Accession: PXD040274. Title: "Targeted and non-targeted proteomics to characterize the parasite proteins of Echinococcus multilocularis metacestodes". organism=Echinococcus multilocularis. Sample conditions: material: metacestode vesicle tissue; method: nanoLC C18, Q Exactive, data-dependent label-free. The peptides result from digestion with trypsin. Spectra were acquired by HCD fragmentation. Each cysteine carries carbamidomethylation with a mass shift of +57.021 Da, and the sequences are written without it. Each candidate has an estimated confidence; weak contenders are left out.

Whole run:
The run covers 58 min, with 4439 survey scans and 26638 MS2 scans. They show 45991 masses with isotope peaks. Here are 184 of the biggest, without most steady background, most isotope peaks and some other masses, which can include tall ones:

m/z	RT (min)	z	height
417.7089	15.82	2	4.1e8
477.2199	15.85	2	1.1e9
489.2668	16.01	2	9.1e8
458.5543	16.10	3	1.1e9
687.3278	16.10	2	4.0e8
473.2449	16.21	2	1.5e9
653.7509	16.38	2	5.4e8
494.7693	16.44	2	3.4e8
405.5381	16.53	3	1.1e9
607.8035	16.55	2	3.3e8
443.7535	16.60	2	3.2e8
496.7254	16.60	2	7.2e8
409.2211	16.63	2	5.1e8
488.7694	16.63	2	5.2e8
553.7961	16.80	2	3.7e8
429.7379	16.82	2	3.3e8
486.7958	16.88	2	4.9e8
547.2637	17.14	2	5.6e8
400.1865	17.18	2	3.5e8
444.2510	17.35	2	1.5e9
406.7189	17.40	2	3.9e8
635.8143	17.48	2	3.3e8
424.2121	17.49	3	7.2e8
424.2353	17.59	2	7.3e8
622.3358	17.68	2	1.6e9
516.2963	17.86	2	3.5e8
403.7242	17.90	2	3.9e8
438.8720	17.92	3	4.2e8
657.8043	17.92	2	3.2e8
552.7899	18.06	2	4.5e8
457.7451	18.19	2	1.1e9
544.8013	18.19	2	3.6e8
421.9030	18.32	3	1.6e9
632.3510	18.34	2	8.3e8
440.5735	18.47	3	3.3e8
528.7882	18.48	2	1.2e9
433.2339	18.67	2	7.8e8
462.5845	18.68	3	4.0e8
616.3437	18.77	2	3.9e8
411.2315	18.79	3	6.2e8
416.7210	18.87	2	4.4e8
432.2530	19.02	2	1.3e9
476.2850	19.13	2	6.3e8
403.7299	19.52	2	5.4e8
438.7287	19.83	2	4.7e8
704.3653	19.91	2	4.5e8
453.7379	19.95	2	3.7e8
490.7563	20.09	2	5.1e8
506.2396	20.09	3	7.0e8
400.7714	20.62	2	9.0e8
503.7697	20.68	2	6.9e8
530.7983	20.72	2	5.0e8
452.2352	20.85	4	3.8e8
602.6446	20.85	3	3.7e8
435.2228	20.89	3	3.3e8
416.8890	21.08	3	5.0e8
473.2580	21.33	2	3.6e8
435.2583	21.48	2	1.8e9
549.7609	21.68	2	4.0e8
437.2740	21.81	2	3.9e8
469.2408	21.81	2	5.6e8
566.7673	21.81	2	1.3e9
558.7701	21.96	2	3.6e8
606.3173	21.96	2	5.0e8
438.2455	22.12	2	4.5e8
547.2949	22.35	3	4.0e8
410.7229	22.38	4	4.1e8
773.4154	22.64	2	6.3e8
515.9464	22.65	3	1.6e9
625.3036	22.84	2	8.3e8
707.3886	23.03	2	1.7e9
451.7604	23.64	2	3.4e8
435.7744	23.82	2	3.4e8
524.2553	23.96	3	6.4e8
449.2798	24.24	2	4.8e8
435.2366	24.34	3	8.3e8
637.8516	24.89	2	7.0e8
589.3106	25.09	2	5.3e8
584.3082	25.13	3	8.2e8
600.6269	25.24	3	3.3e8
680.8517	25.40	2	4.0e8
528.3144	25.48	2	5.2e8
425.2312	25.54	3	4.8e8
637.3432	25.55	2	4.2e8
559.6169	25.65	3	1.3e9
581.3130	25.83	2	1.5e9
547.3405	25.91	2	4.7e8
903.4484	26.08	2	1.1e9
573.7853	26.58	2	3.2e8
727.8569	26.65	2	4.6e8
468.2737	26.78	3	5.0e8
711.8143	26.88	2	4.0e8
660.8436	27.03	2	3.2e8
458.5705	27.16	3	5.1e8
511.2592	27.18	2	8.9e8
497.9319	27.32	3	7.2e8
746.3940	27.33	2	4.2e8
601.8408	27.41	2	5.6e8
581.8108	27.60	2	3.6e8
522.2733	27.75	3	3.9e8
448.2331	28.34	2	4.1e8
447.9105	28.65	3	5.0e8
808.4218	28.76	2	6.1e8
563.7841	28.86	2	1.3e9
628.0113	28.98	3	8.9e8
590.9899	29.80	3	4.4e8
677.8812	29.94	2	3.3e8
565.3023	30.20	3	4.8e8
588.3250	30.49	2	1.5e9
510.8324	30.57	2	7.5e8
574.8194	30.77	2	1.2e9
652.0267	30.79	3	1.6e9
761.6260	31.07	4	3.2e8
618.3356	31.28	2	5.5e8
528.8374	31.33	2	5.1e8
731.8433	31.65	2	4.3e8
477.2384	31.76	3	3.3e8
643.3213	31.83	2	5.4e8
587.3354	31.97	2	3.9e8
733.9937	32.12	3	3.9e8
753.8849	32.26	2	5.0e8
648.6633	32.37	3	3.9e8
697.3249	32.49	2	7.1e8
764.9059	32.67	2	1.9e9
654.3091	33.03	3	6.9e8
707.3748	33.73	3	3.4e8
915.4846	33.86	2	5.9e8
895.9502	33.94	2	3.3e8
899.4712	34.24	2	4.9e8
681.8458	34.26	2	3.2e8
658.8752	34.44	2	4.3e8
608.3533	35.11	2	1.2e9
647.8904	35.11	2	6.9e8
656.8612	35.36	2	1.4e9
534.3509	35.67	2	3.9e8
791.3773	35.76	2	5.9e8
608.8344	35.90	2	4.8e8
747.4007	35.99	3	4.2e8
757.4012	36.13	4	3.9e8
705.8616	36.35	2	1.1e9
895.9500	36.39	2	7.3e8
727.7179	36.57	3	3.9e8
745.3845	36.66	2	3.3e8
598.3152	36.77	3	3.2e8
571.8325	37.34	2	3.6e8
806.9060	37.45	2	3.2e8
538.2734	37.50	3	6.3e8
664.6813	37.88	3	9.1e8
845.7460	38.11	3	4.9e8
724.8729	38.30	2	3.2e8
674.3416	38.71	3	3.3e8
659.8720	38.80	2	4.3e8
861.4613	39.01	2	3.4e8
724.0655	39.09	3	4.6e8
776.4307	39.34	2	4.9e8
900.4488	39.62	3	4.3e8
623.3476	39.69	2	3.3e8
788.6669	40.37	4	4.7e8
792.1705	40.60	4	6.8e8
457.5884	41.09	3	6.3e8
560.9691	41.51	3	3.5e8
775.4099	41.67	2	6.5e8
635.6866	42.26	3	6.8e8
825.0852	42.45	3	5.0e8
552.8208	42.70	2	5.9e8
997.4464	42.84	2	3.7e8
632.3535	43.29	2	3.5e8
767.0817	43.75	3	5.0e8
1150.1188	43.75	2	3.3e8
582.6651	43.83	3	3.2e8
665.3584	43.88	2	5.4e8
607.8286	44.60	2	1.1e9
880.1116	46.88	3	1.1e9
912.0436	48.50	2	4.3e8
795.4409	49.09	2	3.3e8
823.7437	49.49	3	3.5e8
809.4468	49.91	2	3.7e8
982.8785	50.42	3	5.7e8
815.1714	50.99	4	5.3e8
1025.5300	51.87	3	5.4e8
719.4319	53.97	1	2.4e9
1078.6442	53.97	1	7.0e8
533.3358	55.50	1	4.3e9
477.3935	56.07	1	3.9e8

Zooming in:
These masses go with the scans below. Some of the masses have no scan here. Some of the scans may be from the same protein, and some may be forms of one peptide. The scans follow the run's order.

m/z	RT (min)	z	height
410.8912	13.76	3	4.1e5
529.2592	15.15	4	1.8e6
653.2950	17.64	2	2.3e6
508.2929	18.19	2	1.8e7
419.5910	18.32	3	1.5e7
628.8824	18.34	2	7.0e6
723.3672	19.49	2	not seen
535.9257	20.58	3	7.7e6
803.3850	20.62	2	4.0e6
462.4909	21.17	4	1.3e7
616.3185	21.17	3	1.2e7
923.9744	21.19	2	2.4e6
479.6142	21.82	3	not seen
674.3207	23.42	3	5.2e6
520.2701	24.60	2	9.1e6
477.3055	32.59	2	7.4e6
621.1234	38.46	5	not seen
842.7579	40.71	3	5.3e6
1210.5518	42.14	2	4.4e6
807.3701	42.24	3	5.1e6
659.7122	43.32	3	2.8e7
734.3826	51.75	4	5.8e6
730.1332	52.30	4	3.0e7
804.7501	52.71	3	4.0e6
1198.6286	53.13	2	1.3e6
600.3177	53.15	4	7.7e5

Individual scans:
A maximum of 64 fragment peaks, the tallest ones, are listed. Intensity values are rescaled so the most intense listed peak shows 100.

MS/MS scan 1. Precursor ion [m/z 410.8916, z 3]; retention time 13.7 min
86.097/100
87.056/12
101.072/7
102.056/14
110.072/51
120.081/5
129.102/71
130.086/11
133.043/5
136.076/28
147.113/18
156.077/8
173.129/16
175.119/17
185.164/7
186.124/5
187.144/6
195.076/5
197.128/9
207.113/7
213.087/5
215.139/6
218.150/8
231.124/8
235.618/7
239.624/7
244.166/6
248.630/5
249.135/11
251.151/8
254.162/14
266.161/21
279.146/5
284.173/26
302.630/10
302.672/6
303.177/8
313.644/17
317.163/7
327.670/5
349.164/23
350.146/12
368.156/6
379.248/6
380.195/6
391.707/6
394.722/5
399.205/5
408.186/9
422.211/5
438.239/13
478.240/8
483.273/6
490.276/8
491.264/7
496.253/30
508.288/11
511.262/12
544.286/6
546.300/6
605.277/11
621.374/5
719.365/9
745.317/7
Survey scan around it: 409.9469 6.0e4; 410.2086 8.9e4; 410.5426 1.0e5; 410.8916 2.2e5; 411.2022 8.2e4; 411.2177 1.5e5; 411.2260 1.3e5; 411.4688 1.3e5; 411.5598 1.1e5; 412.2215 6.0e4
Candidate peptides:
  KHLEINPDHK (confident, 99%)
Fragment ions: {"86.097": "immonium L/I", "87.056": "immonium N", "102.056": "immonium E", "110.072": "immonium H", "129.102": "y1-H2O", "130.086": "y1-NH3", "147.113": "y1", "213.087": "internal PD", "239.624": "y4-H2O^2", "248.630": "y4^2", "249.135": "b2-NH3", "251.151": "internal HL", "266.161": "b2", "284.173": "y2", "350.146": "internal PDH", "379.248": "b3", "380.195": "internal HLE", "478.240": "y4-H2O", "490.276": "b4-H2O", "491.264": "b4-NH3", "496.253": "y4", "508.288": "b4", "621.374": "b5"}

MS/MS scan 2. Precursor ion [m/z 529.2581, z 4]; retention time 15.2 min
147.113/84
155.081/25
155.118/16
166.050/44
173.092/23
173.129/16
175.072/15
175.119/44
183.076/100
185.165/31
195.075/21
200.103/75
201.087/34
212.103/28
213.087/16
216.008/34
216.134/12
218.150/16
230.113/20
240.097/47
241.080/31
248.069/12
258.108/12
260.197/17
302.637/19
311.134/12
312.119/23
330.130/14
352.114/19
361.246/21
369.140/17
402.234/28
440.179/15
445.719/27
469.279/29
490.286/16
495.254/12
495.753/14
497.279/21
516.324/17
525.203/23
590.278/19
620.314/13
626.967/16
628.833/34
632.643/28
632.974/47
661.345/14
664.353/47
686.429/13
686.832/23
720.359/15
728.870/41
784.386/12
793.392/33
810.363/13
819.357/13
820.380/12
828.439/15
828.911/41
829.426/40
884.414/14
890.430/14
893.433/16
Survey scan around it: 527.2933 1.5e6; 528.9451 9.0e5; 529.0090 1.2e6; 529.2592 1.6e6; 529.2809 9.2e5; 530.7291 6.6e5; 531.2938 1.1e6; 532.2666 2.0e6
Candidate peptides:
  AQQEAEEASKREHEETLK at M+1 (fairly confident, 85%)
  AQQ[Deamidated]EAEEASKREHEETLK (doubtful, 15%)
A deamidated peptide is hard to tell from a heavier isotope of the unmodified one.
Fragment ions for the first candidate: {"147.113": "y1", "183.076": "b2-NH3", "200.103": "b2", "260.197": "y2", "311.134": "b3-NH3", "312.119": "internal EAE-H2O", "330.130": "internal EAE", "361.246": "y3", "440.179": "b4-NH3", "490.286": "y4", "620.314": "y10-NH3^2", "628.833": "y10^2", "664.353": "y11^2", "720.359": "y12-NH3^2", "728.870": "y12^2", "784.386": "y13-H2O^2", "793.392": "y13^2", "828.911": "y14^2", "893.433": "y15^2"}

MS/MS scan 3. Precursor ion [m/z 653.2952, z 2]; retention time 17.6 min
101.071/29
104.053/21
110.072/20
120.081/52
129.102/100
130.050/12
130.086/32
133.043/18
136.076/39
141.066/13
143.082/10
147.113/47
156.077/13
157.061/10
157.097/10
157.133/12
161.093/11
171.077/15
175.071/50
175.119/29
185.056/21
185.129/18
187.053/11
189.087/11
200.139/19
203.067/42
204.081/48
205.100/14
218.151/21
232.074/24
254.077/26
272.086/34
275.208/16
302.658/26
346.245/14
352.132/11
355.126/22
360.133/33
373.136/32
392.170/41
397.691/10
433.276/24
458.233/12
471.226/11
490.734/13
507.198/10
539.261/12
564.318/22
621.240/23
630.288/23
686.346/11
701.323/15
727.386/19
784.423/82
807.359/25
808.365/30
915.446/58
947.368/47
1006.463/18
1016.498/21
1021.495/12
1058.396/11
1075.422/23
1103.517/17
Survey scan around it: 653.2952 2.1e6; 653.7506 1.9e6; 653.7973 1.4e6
Candidate peptides:
  DSSTMGYMSAKK (confident, 99%)
Fragment ions: {"104.053": "immonium M", "129.102": "y1-H2O", "130.086": "y1-NH3", "136.076": "immonium Y", "147.113": "y1", "175.071": "a2", "185.056": "b2-H2O", "203.067": "b2", "272.086": "b3-H2O", "275.208": "y2", "346.245": "y3", "352.132": "internal MGY", "373.136": "b4-H2O", "433.276": "y4", "458.233": "y8^2", "564.318": "y5", "727.386": "y6", "915.446": "y8", "1016.498": "y9", "1103.517": "y10"}
Probable co-eluting peptide: CAQYYNDGCR, 2+, precursor 653.75. Ions: y1 175.119, b2 232.074, b3 360.133, y3 392.170, y4 507.198, y5 621.240, y7 947.368, y8 1075.422

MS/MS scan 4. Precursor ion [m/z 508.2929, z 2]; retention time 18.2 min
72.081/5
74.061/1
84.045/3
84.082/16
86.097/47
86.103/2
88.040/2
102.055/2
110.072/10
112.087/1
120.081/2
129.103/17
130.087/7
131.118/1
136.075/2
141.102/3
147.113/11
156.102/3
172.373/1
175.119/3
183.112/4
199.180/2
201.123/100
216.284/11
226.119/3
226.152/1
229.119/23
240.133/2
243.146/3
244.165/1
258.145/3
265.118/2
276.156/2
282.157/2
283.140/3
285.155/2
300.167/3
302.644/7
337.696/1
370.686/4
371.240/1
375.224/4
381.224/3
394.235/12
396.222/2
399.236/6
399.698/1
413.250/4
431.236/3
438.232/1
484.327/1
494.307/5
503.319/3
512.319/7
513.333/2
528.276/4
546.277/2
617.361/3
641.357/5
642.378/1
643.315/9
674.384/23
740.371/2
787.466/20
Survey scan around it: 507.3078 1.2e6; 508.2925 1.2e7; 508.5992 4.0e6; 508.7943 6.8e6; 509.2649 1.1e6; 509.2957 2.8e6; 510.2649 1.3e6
Candidate peptides:
  DILGNKVEK (confident, 99%)
Fragment ions: {"72.081": "immonium V", "84.045": "immonium E-H2O", "84.082": "immonium K-NH3", "86.097": "immonium L/I", "88.040": "a1", "102.055": "immonium E", "129.103": "y1-H2O", "130.087": "y1-NH3", "147.113": "y1", "201.123": "a2", "229.119": "b2", "243.146": "internal NK", "258.145": "y2-H2O", "276.156": "y2", "285.155": "internal LGN", "300.167": "internal GNK", "337.696": "y6^2", "375.224": "y3", "394.235": "y7^2", "399.236": "internal GNKV", "413.250": "internal LGNK", "503.319": "y4", "617.361": "y5", "641.357": "b6", "674.384": "y6", "787.466": "y7"}

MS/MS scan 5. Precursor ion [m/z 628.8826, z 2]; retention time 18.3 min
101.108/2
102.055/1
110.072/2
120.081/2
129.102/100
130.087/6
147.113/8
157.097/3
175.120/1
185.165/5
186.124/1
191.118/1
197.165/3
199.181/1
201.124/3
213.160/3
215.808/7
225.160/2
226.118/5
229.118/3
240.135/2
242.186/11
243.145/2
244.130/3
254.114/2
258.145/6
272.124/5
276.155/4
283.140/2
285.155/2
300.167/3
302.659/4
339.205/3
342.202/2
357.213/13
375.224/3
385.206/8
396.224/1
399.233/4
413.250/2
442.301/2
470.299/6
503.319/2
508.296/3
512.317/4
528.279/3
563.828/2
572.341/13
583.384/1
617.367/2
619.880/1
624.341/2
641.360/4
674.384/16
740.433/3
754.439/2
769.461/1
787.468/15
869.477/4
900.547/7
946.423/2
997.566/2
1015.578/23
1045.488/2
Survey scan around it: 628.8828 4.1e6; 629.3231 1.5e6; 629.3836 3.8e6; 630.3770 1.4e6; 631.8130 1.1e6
Against scan 4, the neutral mass is about 241.18 Da heavier. Shared peaks include that scan's y1, y2, y3, y4, y5, y6 and y7. Moved by the same mass: that scan's b2 to 470.299 (b4 here).
Candidate peptides:
  IKDILGNKVEK (confident, 99%)
Fragment ions: {"101.108": "immonium K", "102.055": "immonium E", "129.102": "y1-H2O", "130.087": "y1-NH3", "147.113": "y1", "201.124": "internal DI-CO", "225.160": "b2-NH3", "229.118": "internal DI", "242.186": "b2", "243.145": "internal NK", "244.130": "internal KD", "258.145": "y2-H2O", "276.155": "y2", "285.155": "internal LGN", "300.167": "internal GNK", "339.205": "b3-H2O", "342.202": "internal DIL", "357.213": "b3", "375.224": "y3", "399.233": "internal GNKV", "413.250": "internal LGNK", "442.301": "a4", "470.299": "b4", "503.319": "y4", "508.296": "y9^2", "563.828": "y10-NH3^2", "572.341": "y10^2", "583.384": "b5", "617.367": "y5", "619.880": "precursor-H2O^2", "674.384": "y6", "754.439": "b7", "769.461": "y7-H2O", "787.468": "y7", "900.547": "y8", "997.566": "y9-H2O", "1015.578": "y9"}

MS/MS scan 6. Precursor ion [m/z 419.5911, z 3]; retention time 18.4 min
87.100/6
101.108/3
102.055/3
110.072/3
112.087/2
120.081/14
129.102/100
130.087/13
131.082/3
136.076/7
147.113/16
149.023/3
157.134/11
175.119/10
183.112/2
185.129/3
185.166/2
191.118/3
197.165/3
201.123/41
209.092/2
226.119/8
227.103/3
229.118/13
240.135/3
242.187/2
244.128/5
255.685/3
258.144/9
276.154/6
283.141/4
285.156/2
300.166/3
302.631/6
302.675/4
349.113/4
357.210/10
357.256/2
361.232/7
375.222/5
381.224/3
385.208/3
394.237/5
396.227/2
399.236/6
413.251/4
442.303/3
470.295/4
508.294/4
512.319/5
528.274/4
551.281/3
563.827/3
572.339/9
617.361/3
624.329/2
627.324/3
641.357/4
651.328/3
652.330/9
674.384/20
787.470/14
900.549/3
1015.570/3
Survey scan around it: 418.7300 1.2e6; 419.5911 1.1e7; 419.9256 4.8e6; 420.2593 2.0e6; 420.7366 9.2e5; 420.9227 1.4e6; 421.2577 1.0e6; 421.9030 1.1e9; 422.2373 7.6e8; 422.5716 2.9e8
Same neutral mass as scan 5, in a different charge state and at about the same time. Shared peaks include scan 5's y3, y5, y6, y7, y8, y9, y9^2 and y10^2.
Candidate peptides:
  IKDILGNKVEK (confident, 99%)
Fragment ions: {"101.108": "immonium K", "102.055": "immonium E", "129.102": "y1-H2O", "130.087": "y1-NH3", "147.113": "y1", "242.187": "b2", "258.144": "y2-H2O", "276.154": "y2", "285.156": "internal LGN", "300.166": "internal GNK", "357.210": "b3", "375.222": "y3", "394.237": "y7^2", "399.236": "internal GNKV", "413.251": "internal LGNK", "442.303": "a4", "470.295": "b4", "508.294": "y9^2", "563.827": "y10-NH3^2", "572.339": "y10^2", "617.361": "y5", "674.384": "y6", "787.470": "y7", "900.549": "y8", "1015.570": "y9"}

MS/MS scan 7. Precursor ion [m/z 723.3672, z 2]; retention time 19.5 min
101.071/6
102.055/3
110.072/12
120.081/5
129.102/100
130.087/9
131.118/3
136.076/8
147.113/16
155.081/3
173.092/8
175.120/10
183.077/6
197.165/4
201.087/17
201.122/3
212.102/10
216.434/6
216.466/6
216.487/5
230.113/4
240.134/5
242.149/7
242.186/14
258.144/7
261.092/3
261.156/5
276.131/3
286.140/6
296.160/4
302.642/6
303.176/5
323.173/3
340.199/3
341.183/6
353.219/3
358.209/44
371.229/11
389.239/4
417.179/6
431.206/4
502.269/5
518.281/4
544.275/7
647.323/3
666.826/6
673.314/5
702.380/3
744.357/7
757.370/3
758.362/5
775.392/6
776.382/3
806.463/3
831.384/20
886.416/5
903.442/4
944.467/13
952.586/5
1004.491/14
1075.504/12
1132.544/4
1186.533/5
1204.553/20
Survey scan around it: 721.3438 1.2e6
Candidate peptides:
  LKEMLSAEGEPNK (confident, 99%)
Fragment ions: {"102.055": "immonium E", "129.102": "y1-H2O", "130.087": "y1-NH3", "147.113": "y1", "242.186": "b2", "261.156": "y2", "340.199": "y3-H2O", "341.183": "y3-NH3", "353.219": "b3-H2O", "358.209": "y3", "371.229": "b3", "502.269": "b4", "544.275": "y5", "666.826": "y12^2", "673.314": "y6", "702.380": "b6", "744.357": "y7", "831.384": "y8", "944.467": "y9", "1075.504": "y10", "1186.533": "y11-H2O", "1204.553": "y11"}

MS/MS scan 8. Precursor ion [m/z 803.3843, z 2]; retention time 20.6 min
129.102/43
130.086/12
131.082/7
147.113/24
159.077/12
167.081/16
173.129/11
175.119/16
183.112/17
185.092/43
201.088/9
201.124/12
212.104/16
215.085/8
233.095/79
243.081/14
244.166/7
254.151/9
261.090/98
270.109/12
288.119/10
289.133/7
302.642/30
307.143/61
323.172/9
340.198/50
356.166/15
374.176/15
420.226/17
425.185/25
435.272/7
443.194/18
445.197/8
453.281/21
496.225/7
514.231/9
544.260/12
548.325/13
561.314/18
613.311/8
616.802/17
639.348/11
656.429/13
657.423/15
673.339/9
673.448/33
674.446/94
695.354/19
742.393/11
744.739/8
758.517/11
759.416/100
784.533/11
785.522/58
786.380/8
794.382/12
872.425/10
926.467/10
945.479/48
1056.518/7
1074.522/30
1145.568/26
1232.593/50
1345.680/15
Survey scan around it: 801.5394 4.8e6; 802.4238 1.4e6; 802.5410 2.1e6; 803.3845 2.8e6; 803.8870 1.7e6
Candidate peptides:
  EMLSAEGEPNKICK (confident, 99%)
Fragment ions: {"129.102": "y1-H2O", "130.086": "y1-NH3", "131.082": "internal SA-CO", "147.113": "y1", "159.077": "internal SA", "173.129": "internal LS-CO", "183.112": "internal LS-H2O", "201.088": "internal AE", "201.124": "internal LS", "212.104": "internal PN", "233.095": "a2", "243.081": "b2-H2O", "261.090": "b2", "270.109": "internal SAE-H2O", "288.119": "internal SAE", "289.133": "y2-H2O", "307.143": "y2", "340.198": "internal PNK", "356.166": "b3-H2O", "374.176": "b3", "420.226": "y3", "443.194": "b4-H2O", "453.281": "internal PNKI", "514.231": "b5-H2O", "548.325": "y4", "613.311": "internal PNKIC", "616.802": "y11^2", "673.339": "y12^2", "742.393": "y6-NH3", "759.416": "y6", "794.382": "precursor-H2O^2", "945.479": "y8", "1056.518": "y9-H2O", "1074.522": "y9", "1145.568": "y10", "1232.593": "y11", "1345.680": "y12"}

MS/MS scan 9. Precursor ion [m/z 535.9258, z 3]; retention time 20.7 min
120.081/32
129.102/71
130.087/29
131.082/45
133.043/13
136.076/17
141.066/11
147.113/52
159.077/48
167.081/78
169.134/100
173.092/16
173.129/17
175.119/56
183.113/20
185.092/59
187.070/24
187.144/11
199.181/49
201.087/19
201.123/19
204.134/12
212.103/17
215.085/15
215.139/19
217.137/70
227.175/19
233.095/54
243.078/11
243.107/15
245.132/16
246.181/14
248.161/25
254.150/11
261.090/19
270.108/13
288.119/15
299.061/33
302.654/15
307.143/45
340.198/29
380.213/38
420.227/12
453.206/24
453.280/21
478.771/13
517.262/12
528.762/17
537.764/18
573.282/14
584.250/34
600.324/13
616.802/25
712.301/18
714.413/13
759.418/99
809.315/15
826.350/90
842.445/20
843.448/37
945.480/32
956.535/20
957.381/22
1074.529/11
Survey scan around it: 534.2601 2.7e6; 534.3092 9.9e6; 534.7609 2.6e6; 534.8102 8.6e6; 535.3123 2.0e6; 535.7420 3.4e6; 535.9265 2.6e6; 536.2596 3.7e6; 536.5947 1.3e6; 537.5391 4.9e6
The same neutral mass as scan 8, in a different charge state and at about the same time. Shared peaks include scan 8's b2, y1, y2, y3, y6, y8, y9 and y11^2.
Candidate peptides:
  EMLSAEGEPNKICK (confident, 99%)
Fragment ions: {"129.102": "y1-H2O", "130.087": "y1-NH3", "133.043": "immonium C(cam)", "147.113": "y1", "233.095": "a2", "243.078": "b2-H2O", "261.090": "b2", "270.108": "internal SAE-H2O", "288.119": "internal SAE", "307.143": "y2", "340.198": "internal PNK", "380.213": "y6^2", "420.227": "y3", "453.280": "internal PNKI", "528.762": "y9-H2O^2", "537.764": "y9^2", "573.282": "y10^2", "616.802": "y11^2", "759.418": "y6", "945.480": "y8", "1074.529": "y9"}

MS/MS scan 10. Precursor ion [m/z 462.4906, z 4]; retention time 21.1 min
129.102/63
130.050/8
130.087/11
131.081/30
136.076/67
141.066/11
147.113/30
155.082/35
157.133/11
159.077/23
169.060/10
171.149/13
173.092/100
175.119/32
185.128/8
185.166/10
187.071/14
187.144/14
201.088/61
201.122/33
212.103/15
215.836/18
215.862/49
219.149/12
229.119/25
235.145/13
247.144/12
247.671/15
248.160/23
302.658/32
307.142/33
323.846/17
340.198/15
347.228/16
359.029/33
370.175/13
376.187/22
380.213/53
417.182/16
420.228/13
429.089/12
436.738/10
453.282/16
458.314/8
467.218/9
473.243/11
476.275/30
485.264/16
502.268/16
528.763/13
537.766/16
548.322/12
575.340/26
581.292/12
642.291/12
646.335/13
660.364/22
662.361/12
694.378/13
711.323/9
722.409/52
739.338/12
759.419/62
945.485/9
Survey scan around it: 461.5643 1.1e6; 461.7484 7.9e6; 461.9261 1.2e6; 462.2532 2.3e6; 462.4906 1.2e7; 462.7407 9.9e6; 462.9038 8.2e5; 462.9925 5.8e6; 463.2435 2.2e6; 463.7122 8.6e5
Relative to scan 9, the neutral mass is about 241.18 Da heavier. Recurring here: scan 9's y1, y2, y3, y6, y6^2, y8 and y9^2. Moved by the same mass: scan 9's b2 to 502.268 (b4 here).
Candidate peptides:
  LKEMLSAEGEPNKICK (confident, 99%)
Fragment ions: {"129.102": "y1-H2O", "130.087": "y1-NH3", "147.113": "y1", "307.142": "y2", "380.213": "y6^2", "420.228": "y3", "473.243": "y8^2", "502.268": "b4", "528.763": "y9-H2O^2", "537.766": "y9^2", "548.322": "y4", "662.361": "y5", "759.419": "y6", "945.485": "y8"}

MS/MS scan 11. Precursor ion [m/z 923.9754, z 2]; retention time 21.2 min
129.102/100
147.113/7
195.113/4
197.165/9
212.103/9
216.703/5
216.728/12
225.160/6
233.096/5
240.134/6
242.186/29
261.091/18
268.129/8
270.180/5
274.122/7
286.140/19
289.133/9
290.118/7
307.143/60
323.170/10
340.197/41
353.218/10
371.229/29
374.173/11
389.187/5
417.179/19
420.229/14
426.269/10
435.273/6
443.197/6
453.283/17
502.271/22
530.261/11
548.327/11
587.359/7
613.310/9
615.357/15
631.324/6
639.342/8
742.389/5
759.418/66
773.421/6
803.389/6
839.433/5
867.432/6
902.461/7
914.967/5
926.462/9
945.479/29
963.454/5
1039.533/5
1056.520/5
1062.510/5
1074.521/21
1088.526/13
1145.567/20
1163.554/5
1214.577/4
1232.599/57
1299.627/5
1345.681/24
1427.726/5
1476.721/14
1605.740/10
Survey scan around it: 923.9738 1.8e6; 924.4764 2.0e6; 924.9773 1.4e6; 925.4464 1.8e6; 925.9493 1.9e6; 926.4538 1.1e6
The same neutral mass as scan 10, at another charge and at about the same time. The peaks in common include scan 10's b4, y1, y2, y3, y4, y6 and y8.
Candidate peptides:
  LKEMLSAEGEPNKICK (confident, 99%)
Fragment ions: {"129.102": "y1-H2O", "147.113": "y1", "212.103": "internal PN", "225.160": "b2-NH3", "233.096": "internal EM-CO", "242.186": "b2", "261.091": "internal EM", "274.122": "internal IC", "289.133": "y2-H2O", "290.118": "y2-NH3", "307.143": "y2", "340.197": "internal PNK", "353.218": "b3-H2O", "371.229": "b3", "374.173": "internal EML", "389.187": "internal KEM", "420.229": "y3", "453.283": "internal PNKI", "502.271": "b4", "548.327": "y4", "587.359": "a5", "613.310": "internal PNKIC", "615.357": "b5", "742.389": "y6-NH3", "759.418": "y6", "773.421": "b7", "803.389": "y14^2", "867.432": "y15^2", "902.461": "b8", "914.967": "precursor-H2O^2", "945.479": "y8", "1056.520": "y9-H2O", "1074.521": "y9", "1088.526": "b10", "1145.567": "y10", "1214.577": "y11-H2O", "1232.599": "y11", "1299.627": "b12", "1345.681": "y12", "1427.726": "b13", "1476.721": "y13", "1605.740": "y14"}

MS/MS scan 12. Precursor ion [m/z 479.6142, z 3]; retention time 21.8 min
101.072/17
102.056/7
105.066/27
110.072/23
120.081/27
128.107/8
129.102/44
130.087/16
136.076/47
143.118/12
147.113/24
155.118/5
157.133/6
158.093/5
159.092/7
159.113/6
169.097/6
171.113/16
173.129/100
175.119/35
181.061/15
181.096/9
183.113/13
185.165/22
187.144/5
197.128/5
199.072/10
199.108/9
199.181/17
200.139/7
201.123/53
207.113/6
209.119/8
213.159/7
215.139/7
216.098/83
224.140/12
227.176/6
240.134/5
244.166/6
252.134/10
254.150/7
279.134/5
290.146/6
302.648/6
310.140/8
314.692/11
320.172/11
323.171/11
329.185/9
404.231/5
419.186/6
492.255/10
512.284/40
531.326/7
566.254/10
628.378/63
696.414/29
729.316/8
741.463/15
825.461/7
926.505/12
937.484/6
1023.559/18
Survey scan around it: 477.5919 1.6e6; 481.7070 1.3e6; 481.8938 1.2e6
Candidate peptides:
  TVVLPTEPRPAQK at M+1 (confident, 99%)
Fragment ions: {"101.072": "immonium Q", "102.056": "immonium E", "129.102": "y1-H2O", "130.087": "y1-NH3", "147.113": "y1", "173.129": "a2", "183.113": "b2-H2O", "201.123": "b2", "329.185": "y3-NH3", "404.231": "y7-H2O^2", "512.284": "y9^2", "696.414": "y6", "825.461": "y7", "926.505": "y8", "1023.559": "y9"}

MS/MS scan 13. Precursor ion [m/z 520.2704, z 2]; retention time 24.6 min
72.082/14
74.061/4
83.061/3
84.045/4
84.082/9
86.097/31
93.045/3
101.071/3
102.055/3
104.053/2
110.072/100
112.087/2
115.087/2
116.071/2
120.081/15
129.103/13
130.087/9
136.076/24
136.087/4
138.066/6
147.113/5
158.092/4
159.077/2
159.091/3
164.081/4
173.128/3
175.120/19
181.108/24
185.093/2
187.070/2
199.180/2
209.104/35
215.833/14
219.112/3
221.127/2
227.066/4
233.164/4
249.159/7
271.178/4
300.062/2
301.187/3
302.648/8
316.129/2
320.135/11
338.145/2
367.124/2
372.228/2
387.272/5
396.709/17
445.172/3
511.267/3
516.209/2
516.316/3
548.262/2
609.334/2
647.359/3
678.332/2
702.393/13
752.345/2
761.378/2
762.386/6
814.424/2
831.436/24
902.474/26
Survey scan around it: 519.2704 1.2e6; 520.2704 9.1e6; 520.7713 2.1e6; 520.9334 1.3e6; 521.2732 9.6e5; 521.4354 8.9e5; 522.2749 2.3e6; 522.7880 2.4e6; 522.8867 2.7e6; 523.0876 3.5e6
Candidate peptides:
  HAEWEVLR (confident, 99%)
Fragment ions: {"72.082": "immonium V", "84.045": "immonium E-H2O", "86.097": "immonium L/I", "102.055": "immonium E", "110.072": "immonium H", "112.087": "immonium R-NH3", "158.092": "y1-NH3", "159.091": "immonium W", "175.120": "y1", "181.108": "a2", "209.104": "b2", "271.178": "y2-NH3", "316.129": "internal EW", "320.135": "b3-H2O", "338.145": "b3", "387.272": "y3", "445.172": "internal EWE", "511.267": "precursor-H2O^2", "516.209": "internal AEWE", "516.316": "y4", "702.393": "y5", "752.345": "b6", "831.436": "y6", "902.474": "y7"}

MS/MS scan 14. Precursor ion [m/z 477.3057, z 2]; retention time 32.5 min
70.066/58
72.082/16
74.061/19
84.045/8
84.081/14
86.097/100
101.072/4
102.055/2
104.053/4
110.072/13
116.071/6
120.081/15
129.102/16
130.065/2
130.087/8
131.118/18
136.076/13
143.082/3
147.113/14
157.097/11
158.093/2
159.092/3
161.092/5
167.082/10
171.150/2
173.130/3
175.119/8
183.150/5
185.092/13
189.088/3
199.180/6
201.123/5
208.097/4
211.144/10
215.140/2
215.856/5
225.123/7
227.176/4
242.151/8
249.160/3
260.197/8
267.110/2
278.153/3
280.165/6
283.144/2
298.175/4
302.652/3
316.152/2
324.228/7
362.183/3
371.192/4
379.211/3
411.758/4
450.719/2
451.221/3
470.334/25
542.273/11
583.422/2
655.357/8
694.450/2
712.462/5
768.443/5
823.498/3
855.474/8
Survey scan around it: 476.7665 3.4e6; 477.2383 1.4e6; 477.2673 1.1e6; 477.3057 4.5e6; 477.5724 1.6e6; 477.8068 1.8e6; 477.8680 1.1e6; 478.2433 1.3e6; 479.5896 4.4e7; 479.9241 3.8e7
Candidate peptides:
  LQEIPLLK (confident, 99%)
Fragment ions: {"70.066": "immonium P", "84.045": "immonium E-H2O", "84.081": "immonium K-NH3", "86.097": "immonium L/I", "101.072": "immonium Q", "102.055": "immonium E", "129.102": "y1-H2O", "130.087": "y1-NH3", "147.113": "y1", "183.150": "internal IP-CO", "199.180": "internal LL-CO", "211.144": "internal IP", "225.123": "b2-NH3", "227.176": "internal LL", "242.151": "b2", "260.197": "y2", "324.228": "internal IPL", "371.192": "b3", "411.758": "y7-H2O^2", "470.334": "y4", "583.422": "y5", "694.450": "y6-H2O", "712.462": "y6", "823.498": "y7-NH3"}

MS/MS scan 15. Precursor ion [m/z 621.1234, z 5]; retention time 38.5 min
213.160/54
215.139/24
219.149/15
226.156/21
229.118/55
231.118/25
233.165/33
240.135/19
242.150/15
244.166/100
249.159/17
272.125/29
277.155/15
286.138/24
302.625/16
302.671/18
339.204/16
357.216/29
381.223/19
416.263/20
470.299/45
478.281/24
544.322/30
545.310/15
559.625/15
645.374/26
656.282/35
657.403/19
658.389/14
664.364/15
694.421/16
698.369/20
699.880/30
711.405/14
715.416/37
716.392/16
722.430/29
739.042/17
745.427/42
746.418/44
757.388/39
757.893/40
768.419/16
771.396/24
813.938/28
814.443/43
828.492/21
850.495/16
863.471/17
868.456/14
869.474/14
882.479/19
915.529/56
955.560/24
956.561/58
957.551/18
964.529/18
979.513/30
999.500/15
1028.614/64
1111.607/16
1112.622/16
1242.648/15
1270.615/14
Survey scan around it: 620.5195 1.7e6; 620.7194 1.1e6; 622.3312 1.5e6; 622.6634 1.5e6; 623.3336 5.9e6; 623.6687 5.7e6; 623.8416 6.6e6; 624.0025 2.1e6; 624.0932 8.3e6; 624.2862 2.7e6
Candidate peptides: no reliable match

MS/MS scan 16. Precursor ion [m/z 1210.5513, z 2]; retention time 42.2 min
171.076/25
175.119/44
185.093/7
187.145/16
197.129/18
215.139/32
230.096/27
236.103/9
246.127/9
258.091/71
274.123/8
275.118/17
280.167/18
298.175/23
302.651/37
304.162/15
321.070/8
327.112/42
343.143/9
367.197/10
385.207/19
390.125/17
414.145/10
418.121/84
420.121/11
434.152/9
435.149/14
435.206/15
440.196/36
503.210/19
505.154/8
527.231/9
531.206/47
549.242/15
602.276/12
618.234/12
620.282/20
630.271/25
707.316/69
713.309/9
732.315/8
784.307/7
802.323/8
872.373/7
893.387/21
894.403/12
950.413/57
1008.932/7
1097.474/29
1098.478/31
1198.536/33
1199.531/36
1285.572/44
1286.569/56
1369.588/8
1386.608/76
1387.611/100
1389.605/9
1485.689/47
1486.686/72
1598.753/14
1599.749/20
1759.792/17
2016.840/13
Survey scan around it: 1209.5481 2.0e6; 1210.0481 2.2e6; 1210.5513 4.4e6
Candidate peptides:
  LTTSPCCIVTSTFGWSANMER at M+2 (confident, 99%)
Fragment ions: {"175.119": "y1", "187.145": "a2", "197.129": "b2-H2O", "215.139": "b2", "298.175": "b3-H2O", "304.162": "y2", "385.207": "b4-H2O", "418.121": "internal PCC", "434.152": "internal CCI", "435.206": "y3", "505.154": "internal SPCC", "531.206": "internal PCCI", "549.242": "y4", "602.276": "y5-H2O", "620.282": "y5", "630.271": "internal PCCIV", "707.316": "y6", "802.323": "b7-H2O", "893.387": "y7", "950.413": "y8", "1097.474": "y9", "1098.478": "y9 iso1", "1198.536": "y10", "1199.531": "y10 iso1", "1285.572": "y11", "1286.569": "y11 iso1", "1369.588": "y12-NH3", "1386.608": "y12", "1387.611": "y12 iso1", "1485.689": "y13", "1486.686": "y13 iso1", "1598.753": "y14", "1599.749": "y14 iso1"}

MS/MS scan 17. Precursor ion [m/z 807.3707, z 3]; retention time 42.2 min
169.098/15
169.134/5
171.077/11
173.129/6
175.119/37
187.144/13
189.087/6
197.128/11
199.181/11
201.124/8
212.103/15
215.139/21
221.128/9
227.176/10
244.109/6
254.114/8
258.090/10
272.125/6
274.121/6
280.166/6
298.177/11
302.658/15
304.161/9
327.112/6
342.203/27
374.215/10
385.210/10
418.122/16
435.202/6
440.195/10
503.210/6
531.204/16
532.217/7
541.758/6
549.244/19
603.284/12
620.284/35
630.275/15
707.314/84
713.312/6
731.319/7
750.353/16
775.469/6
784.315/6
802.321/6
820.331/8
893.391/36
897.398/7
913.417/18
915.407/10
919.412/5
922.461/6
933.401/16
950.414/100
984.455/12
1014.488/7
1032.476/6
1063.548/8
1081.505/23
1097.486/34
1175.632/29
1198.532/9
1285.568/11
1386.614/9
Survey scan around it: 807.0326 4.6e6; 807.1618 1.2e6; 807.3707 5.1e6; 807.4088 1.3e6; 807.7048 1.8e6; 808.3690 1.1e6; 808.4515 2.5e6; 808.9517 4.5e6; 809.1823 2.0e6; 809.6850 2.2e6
Candidate peptides:
  LTTSPCCIVTSTFGWSANMER at M+2 (confident, 99%)
Fragment ions: {"171.077": "internal TS-H2O", "173.129": "internal VT-CO", "175.119": "y1", "187.144": "a2", "189.087": "internal TS", "197.128": "b2-H2O", "201.124": "internal VT", "215.139": "b2", "244.109": "internal GW", "258.090": "internal PC", "274.121": "internal CI", "298.177": "b3-H2O", "304.161": "y2", "385.210": "b4-H2O", "418.122": "internal PCC", "435.202": "y3", "531.204": "internal PCCI", "532.217": "y4-NH3", "549.244": "y4", "620.284": "y5", "630.275": "internal PCCIV", "707.314": "y6", "731.319": "internal PCCIVT", "802.321": "b7-H2O", "820.331": "b7", "893.391": "y7", "915.407": "b8-H2O", "950.414": "y8", "1032.476": "b9", "1097.486": "y9", "1198.532": "y10", "1285.568": "y11", "1386.614": "y12"}

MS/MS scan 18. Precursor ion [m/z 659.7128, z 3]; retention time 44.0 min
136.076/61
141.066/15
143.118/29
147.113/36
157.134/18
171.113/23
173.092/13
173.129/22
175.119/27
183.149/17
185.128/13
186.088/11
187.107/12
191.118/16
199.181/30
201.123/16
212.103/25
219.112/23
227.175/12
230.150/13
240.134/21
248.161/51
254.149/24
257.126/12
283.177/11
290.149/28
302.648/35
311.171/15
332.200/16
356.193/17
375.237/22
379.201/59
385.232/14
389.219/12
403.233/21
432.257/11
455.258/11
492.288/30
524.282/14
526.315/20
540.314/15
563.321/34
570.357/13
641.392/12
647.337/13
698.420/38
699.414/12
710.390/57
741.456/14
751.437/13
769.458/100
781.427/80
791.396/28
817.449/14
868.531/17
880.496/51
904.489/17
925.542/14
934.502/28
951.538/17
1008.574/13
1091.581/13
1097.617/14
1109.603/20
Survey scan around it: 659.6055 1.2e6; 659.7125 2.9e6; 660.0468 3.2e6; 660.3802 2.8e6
Candidate peptides: none found

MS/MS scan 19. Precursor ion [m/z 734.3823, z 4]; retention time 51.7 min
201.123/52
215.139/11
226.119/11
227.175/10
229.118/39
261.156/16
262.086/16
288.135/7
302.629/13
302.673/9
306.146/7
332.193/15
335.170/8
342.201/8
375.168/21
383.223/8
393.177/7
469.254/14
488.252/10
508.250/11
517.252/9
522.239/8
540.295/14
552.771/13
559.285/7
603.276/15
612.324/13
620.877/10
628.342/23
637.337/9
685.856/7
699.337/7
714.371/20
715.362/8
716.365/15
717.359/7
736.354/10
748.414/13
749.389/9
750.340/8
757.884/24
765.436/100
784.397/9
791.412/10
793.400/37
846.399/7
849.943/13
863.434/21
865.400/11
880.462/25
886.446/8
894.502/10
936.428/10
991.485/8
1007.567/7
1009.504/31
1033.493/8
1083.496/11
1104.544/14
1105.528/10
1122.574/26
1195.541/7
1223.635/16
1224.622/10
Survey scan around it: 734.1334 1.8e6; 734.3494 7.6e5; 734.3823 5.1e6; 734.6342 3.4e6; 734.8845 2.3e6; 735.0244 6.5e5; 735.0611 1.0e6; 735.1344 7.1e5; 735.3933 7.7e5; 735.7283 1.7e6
Candidate peptides:
  DLINM[Oxidation]LFSTALLASGFTLEDPKAHANK at M+1 (confident, 99%)
Fragment ions: {"201.123": "a2", "215.139": "internal TL", "227.175": "internal LI", "229.118": "b2", "261.156": "y2", "262.086": "internal NM[Oxidation]", "288.135": "internal GFT-H2O", "306.146": "internal GFT", "332.193": "y3", "342.201": "b3", "375.168": "internal INM[Oxidation]", "383.223": "y7^2", "393.177": "internal SGFT", "469.254": "y4", "488.252": "internal LINM[Oxidation]", "522.239": "internal NM[Oxidation]LF", "540.295": "y5", "603.276": "b5", "612.324": "y11^2", "628.342": "y18^3", "685.856": "y12^2", "699.337": "b6-NH3", "714.371": "y13^2", "716.365": "b6", "748.414": "y7-NH3", "757.884": "y14^2", "765.436": "y7", "784.397": "y15-H2O^2", "793.400": "y15^2", "846.399": "b7-NH3", "849.943": "y16^2", "863.434": "b7", "880.462": "y8", "991.485": "y9-H2O", "1009.504": "y9", "1033.493": "b9-H2O", "1104.544": "b10-H2O", "1105.528": "b10-NH3", "1223.635": "y11", "1224.622": "b23-NH3^2"}

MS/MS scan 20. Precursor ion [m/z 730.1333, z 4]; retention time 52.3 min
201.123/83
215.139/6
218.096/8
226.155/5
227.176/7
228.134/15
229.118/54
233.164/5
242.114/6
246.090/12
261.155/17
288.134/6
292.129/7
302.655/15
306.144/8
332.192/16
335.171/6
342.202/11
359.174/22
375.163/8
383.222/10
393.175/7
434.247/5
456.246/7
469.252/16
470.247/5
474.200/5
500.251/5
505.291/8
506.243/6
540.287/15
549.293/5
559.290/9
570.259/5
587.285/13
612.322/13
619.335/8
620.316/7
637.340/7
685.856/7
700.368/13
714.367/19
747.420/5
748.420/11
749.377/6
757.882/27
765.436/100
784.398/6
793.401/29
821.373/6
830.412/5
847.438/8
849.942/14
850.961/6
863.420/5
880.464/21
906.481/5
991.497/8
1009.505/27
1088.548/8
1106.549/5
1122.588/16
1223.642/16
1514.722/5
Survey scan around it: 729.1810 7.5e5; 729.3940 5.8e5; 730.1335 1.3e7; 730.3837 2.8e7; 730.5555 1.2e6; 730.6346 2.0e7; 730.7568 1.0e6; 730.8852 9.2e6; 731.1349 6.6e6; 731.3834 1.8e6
Candidate peptides:
  DLINMLFSTALLASGFTLEDPKAHANK (confident, 99%)
Fragment ions: {"201.123": "a2", "215.139": "internal TL", "218.096": "internal NM-CO", "226.155": "internal PK", "227.176": "internal LI", "228.134": "internal IN", "229.118": "b2", "246.090": "internal NM", "261.155": "y2", "288.134": "internal GFT-H2O", "292.129": "internal SGF", "306.144": "internal GFT", "332.192": "y3", "342.202": "b3", "359.174": "internal INM", "383.222": "y7^2", "393.175": "internal SGFT", "434.247": "internal PKAH", "456.246": "b4", "469.252": "y4", "505.291": "internal PKAHA", "506.243": "internal NMLF", "540.287": "y5", "559.290": "a5", "570.259": "b5-NH3", "587.285": "b5", "612.322": "y11^2", "619.335": "internal PKAHAN", "685.856": "y12^2", "700.368": "b6", "714.367": "y13^2", "757.882": "y14^2", "765.436": "y7", "784.398": "y15-H2O^2", "793.401": "y15^2", "830.412": "b7-NH3", "847.438": "b7", "849.942": "y16^2", "880.464": "y8", "906.481": "y17^2", "991.497": "y9-H2O", "1009.505": "y9", "1088.548": "b10-H2O", "1106.549": "b10", "1122.588": "y10", "1223.642": "y11"}

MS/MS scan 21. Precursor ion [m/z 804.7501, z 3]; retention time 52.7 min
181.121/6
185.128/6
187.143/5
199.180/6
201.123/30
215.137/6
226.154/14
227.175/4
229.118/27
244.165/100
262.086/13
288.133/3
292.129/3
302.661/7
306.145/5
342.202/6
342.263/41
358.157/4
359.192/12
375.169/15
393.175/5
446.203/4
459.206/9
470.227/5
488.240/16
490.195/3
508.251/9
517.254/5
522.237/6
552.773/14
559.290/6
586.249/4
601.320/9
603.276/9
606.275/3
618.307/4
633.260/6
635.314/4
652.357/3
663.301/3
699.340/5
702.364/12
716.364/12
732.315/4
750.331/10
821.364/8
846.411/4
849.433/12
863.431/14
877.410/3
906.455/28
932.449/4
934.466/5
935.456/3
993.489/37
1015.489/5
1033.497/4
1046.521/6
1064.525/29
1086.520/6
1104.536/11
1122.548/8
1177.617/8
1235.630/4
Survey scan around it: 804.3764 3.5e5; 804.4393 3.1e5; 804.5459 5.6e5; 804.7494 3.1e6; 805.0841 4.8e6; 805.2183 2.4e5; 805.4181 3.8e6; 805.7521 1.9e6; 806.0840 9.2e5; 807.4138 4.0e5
Candidate peptides:
  DLINM[Oxidation]LFSTALLASGFTLEDPK (confident, 99%)
Fragment ions: {"185.128": "internal AL", "187.143": "internal TL-CO", "199.180": "internal LI-CO", "201.123": "a2", "215.137": "internal TL", "226.154": "y2-H2O", "227.175": "internal LI", "229.118": "b2", "244.165": "y2", "262.086": "internal NM[Oxidation]", "288.133": "internal GFT-H2O", "292.129": "internal SGF", "306.145": "internal GFT", "342.202": "b3", "359.192": "y3", "375.169": "internal INM[Oxidation]", "393.175": "internal SGFT", "459.206": "internal TLED", "470.227": "y4-H2O", "522.237": "internal NM[Oxidation]LF", "586.249": "b5-NH3", "601.320": "y5", "603.276": "b5", "699.340": "b6-NH3", "702.364": "y6", "716.364": "b6", "846.411": "b7-NH3", "849.433": "y7", "863.431": "b7", "906.455": "y8", "932.449": "b8-H2O", "993.489": "y9", "1033.497": "b9-H2O", "1046.521": "y10-H2O", "1064.525": "y10", "1104.536": "b10-H2O", "1122.548": "b10", "1177.617": "y11", "1235.630": "b11"}

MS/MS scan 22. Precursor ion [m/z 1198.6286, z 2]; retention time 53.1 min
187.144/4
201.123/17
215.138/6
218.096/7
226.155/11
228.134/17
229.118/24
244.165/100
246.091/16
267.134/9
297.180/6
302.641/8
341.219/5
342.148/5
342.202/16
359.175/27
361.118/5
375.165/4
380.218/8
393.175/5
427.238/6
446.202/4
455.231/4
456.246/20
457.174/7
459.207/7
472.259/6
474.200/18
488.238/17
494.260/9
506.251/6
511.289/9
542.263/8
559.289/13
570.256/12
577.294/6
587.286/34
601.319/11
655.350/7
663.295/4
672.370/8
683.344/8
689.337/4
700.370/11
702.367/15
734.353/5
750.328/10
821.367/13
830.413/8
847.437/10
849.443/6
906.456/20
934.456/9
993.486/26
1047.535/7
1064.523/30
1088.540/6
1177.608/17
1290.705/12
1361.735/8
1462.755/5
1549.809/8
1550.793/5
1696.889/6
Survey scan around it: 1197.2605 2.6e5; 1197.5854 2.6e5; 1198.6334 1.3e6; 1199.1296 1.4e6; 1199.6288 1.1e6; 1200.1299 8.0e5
Relative to scan 21, the neutral mass is about 15.99 Da lighter. Shared peaks include that scan's y2, y5, y6, y7, y8, y9, y10 and y11. Shifted by that mass: that scan's b5 to 587.286, b6 to 700.370, b7 to 847.437.
Candidate peptides:
  DLINMLFSTALLASGFTLEDPK (confident, 99%)
Fragment ions: {"187.144": "internal TL-CO", "201.123": "a2", "215.138": "internal TL", "218.096": "internal NM-CO", "226.155": "y2-H2O", "228.134": "internal IN", "229.118": "b2", "244.165": "y2", "246.091": "internal NM", "341.219": "internal LIN", "342.202": "b3", "359.175": "internal INM", "393.175": "internal SGFT", "456.246": "b4", "459.207": "internal TLED", "472.259": "internal LINM", "488.238": "y4", "559.289": "a5", "570.256": "b5-NH3", "587.286": "b5", "601.319": "y5", "672.370": "y13-H2O^2", "683.344": "b6-NH3", "700.370": "b6", "702.367": "y6", "830.413": "b7-NH3", "847.437": "b7", "849.443": "y7", "906.456": "y8", "993.486": "y9", "1064.523": "y10", "1088.540": "b10-H2O", "1177.608": "y11", "1290.705": "y12", "1361.735": "y13", "1549.809": "y15", "1696.889": "y16"}

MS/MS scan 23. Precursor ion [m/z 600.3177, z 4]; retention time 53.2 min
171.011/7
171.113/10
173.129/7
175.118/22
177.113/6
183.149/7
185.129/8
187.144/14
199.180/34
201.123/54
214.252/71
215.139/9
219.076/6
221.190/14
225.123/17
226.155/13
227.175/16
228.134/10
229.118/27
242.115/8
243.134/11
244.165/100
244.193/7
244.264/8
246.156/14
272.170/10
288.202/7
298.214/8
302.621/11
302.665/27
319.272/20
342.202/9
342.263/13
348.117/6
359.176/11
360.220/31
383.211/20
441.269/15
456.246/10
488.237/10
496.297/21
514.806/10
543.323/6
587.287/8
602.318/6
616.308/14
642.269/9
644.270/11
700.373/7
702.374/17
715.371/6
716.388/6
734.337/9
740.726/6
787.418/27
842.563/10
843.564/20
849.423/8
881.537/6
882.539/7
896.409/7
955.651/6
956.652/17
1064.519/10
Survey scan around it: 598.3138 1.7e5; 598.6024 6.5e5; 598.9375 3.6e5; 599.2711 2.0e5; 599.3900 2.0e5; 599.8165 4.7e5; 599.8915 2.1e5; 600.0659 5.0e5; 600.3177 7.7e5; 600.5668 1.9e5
Candidate peptides:
  DLINMLFSTALLASGFTLEDPK at M+2 (fairly confident, 90%)
Fragment ions: {"201.123": "a2", "226.155": "y2-H2O", "229.118": "b2", "244.165": "y2", "298.214": "internal ALL", "342.202": "b3", "359.176": "internal INM", "456.246": "b4", "488.237": "y4", "587.287": "b5", "700.373": "b6", "702.374": "y6", "849.423": "y7", "1064.519": "y10"}

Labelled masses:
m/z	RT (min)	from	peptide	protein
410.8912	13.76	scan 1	KHLEINPDHK	Heat shock protein 90 (A0A087VWA8)
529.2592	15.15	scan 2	AQQEAEEASKREHEETLK at M+1	Eukaryotic translation initiation factor 3 (A0A068Y4X0)
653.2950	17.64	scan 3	DSSTMGYMSAKK	Heat shock protein 90 (A0A087VWA8)
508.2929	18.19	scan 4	DILGNKVEK	Heat shock protein 90 (A0A087VWA8)
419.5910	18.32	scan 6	IKDILGNKVEK	Heat shock protein 90 (A0A087VWA8)
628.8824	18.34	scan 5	IKDILGNKVEK	Heat shock protein 90 (A0A087VWA8)
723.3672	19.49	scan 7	LKEMLSAEGEPNK	Heat shock protein 90 (A0A087VWA8)
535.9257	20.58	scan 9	EMLSAEGEPNKICK	Heat shock protein 90 (A0A087VWA8)
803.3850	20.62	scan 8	EMLSAEGEPNKICK	Heat shock protein 90 (A0A087VWA8)
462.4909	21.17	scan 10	LKEMLSAEGEPNKICK	Heat shock protein 90 (A0A087VWA8)
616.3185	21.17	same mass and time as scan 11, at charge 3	LKEMLSAEGEPNKICK	Heat shock protein 90 (A0A087VWA8)
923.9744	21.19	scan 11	LKEMLSAEGEPNKICK	Heat shock protein 90 (A0A087VWA8)
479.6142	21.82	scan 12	TVVLPTEPRPAQK at M+1	Eukaryotic translation initiation factor 3 (A0A068Y4X0)
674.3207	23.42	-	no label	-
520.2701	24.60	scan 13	HAEWEVLR	Eukaryotic translation initiation factor 3 (A0A068Y4X0)
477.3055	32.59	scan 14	LQEIPLLK	Eukaryotic translation initiation factor 3 (A0A068Y4X0)
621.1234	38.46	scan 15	no label	-
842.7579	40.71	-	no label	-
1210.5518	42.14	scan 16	LTTSPCCIVTSTFGWSANMER at M+2	Heat shock protein 90 (A0A087VWA8)
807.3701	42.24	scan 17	LTTSPCCIVTSTFGWSANMER at M+2	Heat shock protein 90 (A0A087VWA8)
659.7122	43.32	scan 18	no label	-
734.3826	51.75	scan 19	DLINM[Oxidation]LFSTALLASGFTLEDPKAHANK at M+1	Heat shock protein 90 (A0A087VWA8)
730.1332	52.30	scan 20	DLINMLFSTALLASGFTLEDPKAHANK	Heat shock protein 90 (A0A087VWA8)
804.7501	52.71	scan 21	DLINM[Oxidation]LFSTALLASGFTLEDPK	Heat shock protein 90 (A0A087VWA8)
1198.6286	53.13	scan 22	DLINMLFSTALLASGFTLEDPK	Heat shock protein 90 (A0A087VWA8)
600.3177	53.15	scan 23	DLINMLFSTALLASGFTLEDPK at M+2	Heat shock protein 90 (A0A087VWA8)

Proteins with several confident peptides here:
- Scans 1, 3, 4, 5, 6, 7, 8, 9, 10, 11, 16, 17, 19, 20, 21, 22 and 23: 10 peptides of Heat shock protein 90 (EmuJ_000008700, A0A087VWA8). These scans cover residues 55-65, 72-92, 101-121 and 126-168 of its 214 residues.
- Scans 2, 12, 13 and 14: 4 peptides of Eukaryotic translation initiation factor 3 (EmuJ_000738200, A0A068Y4X0). These scans cover residues 730-737, 754-771, 802-809 and 982-994 of its 1015 residues.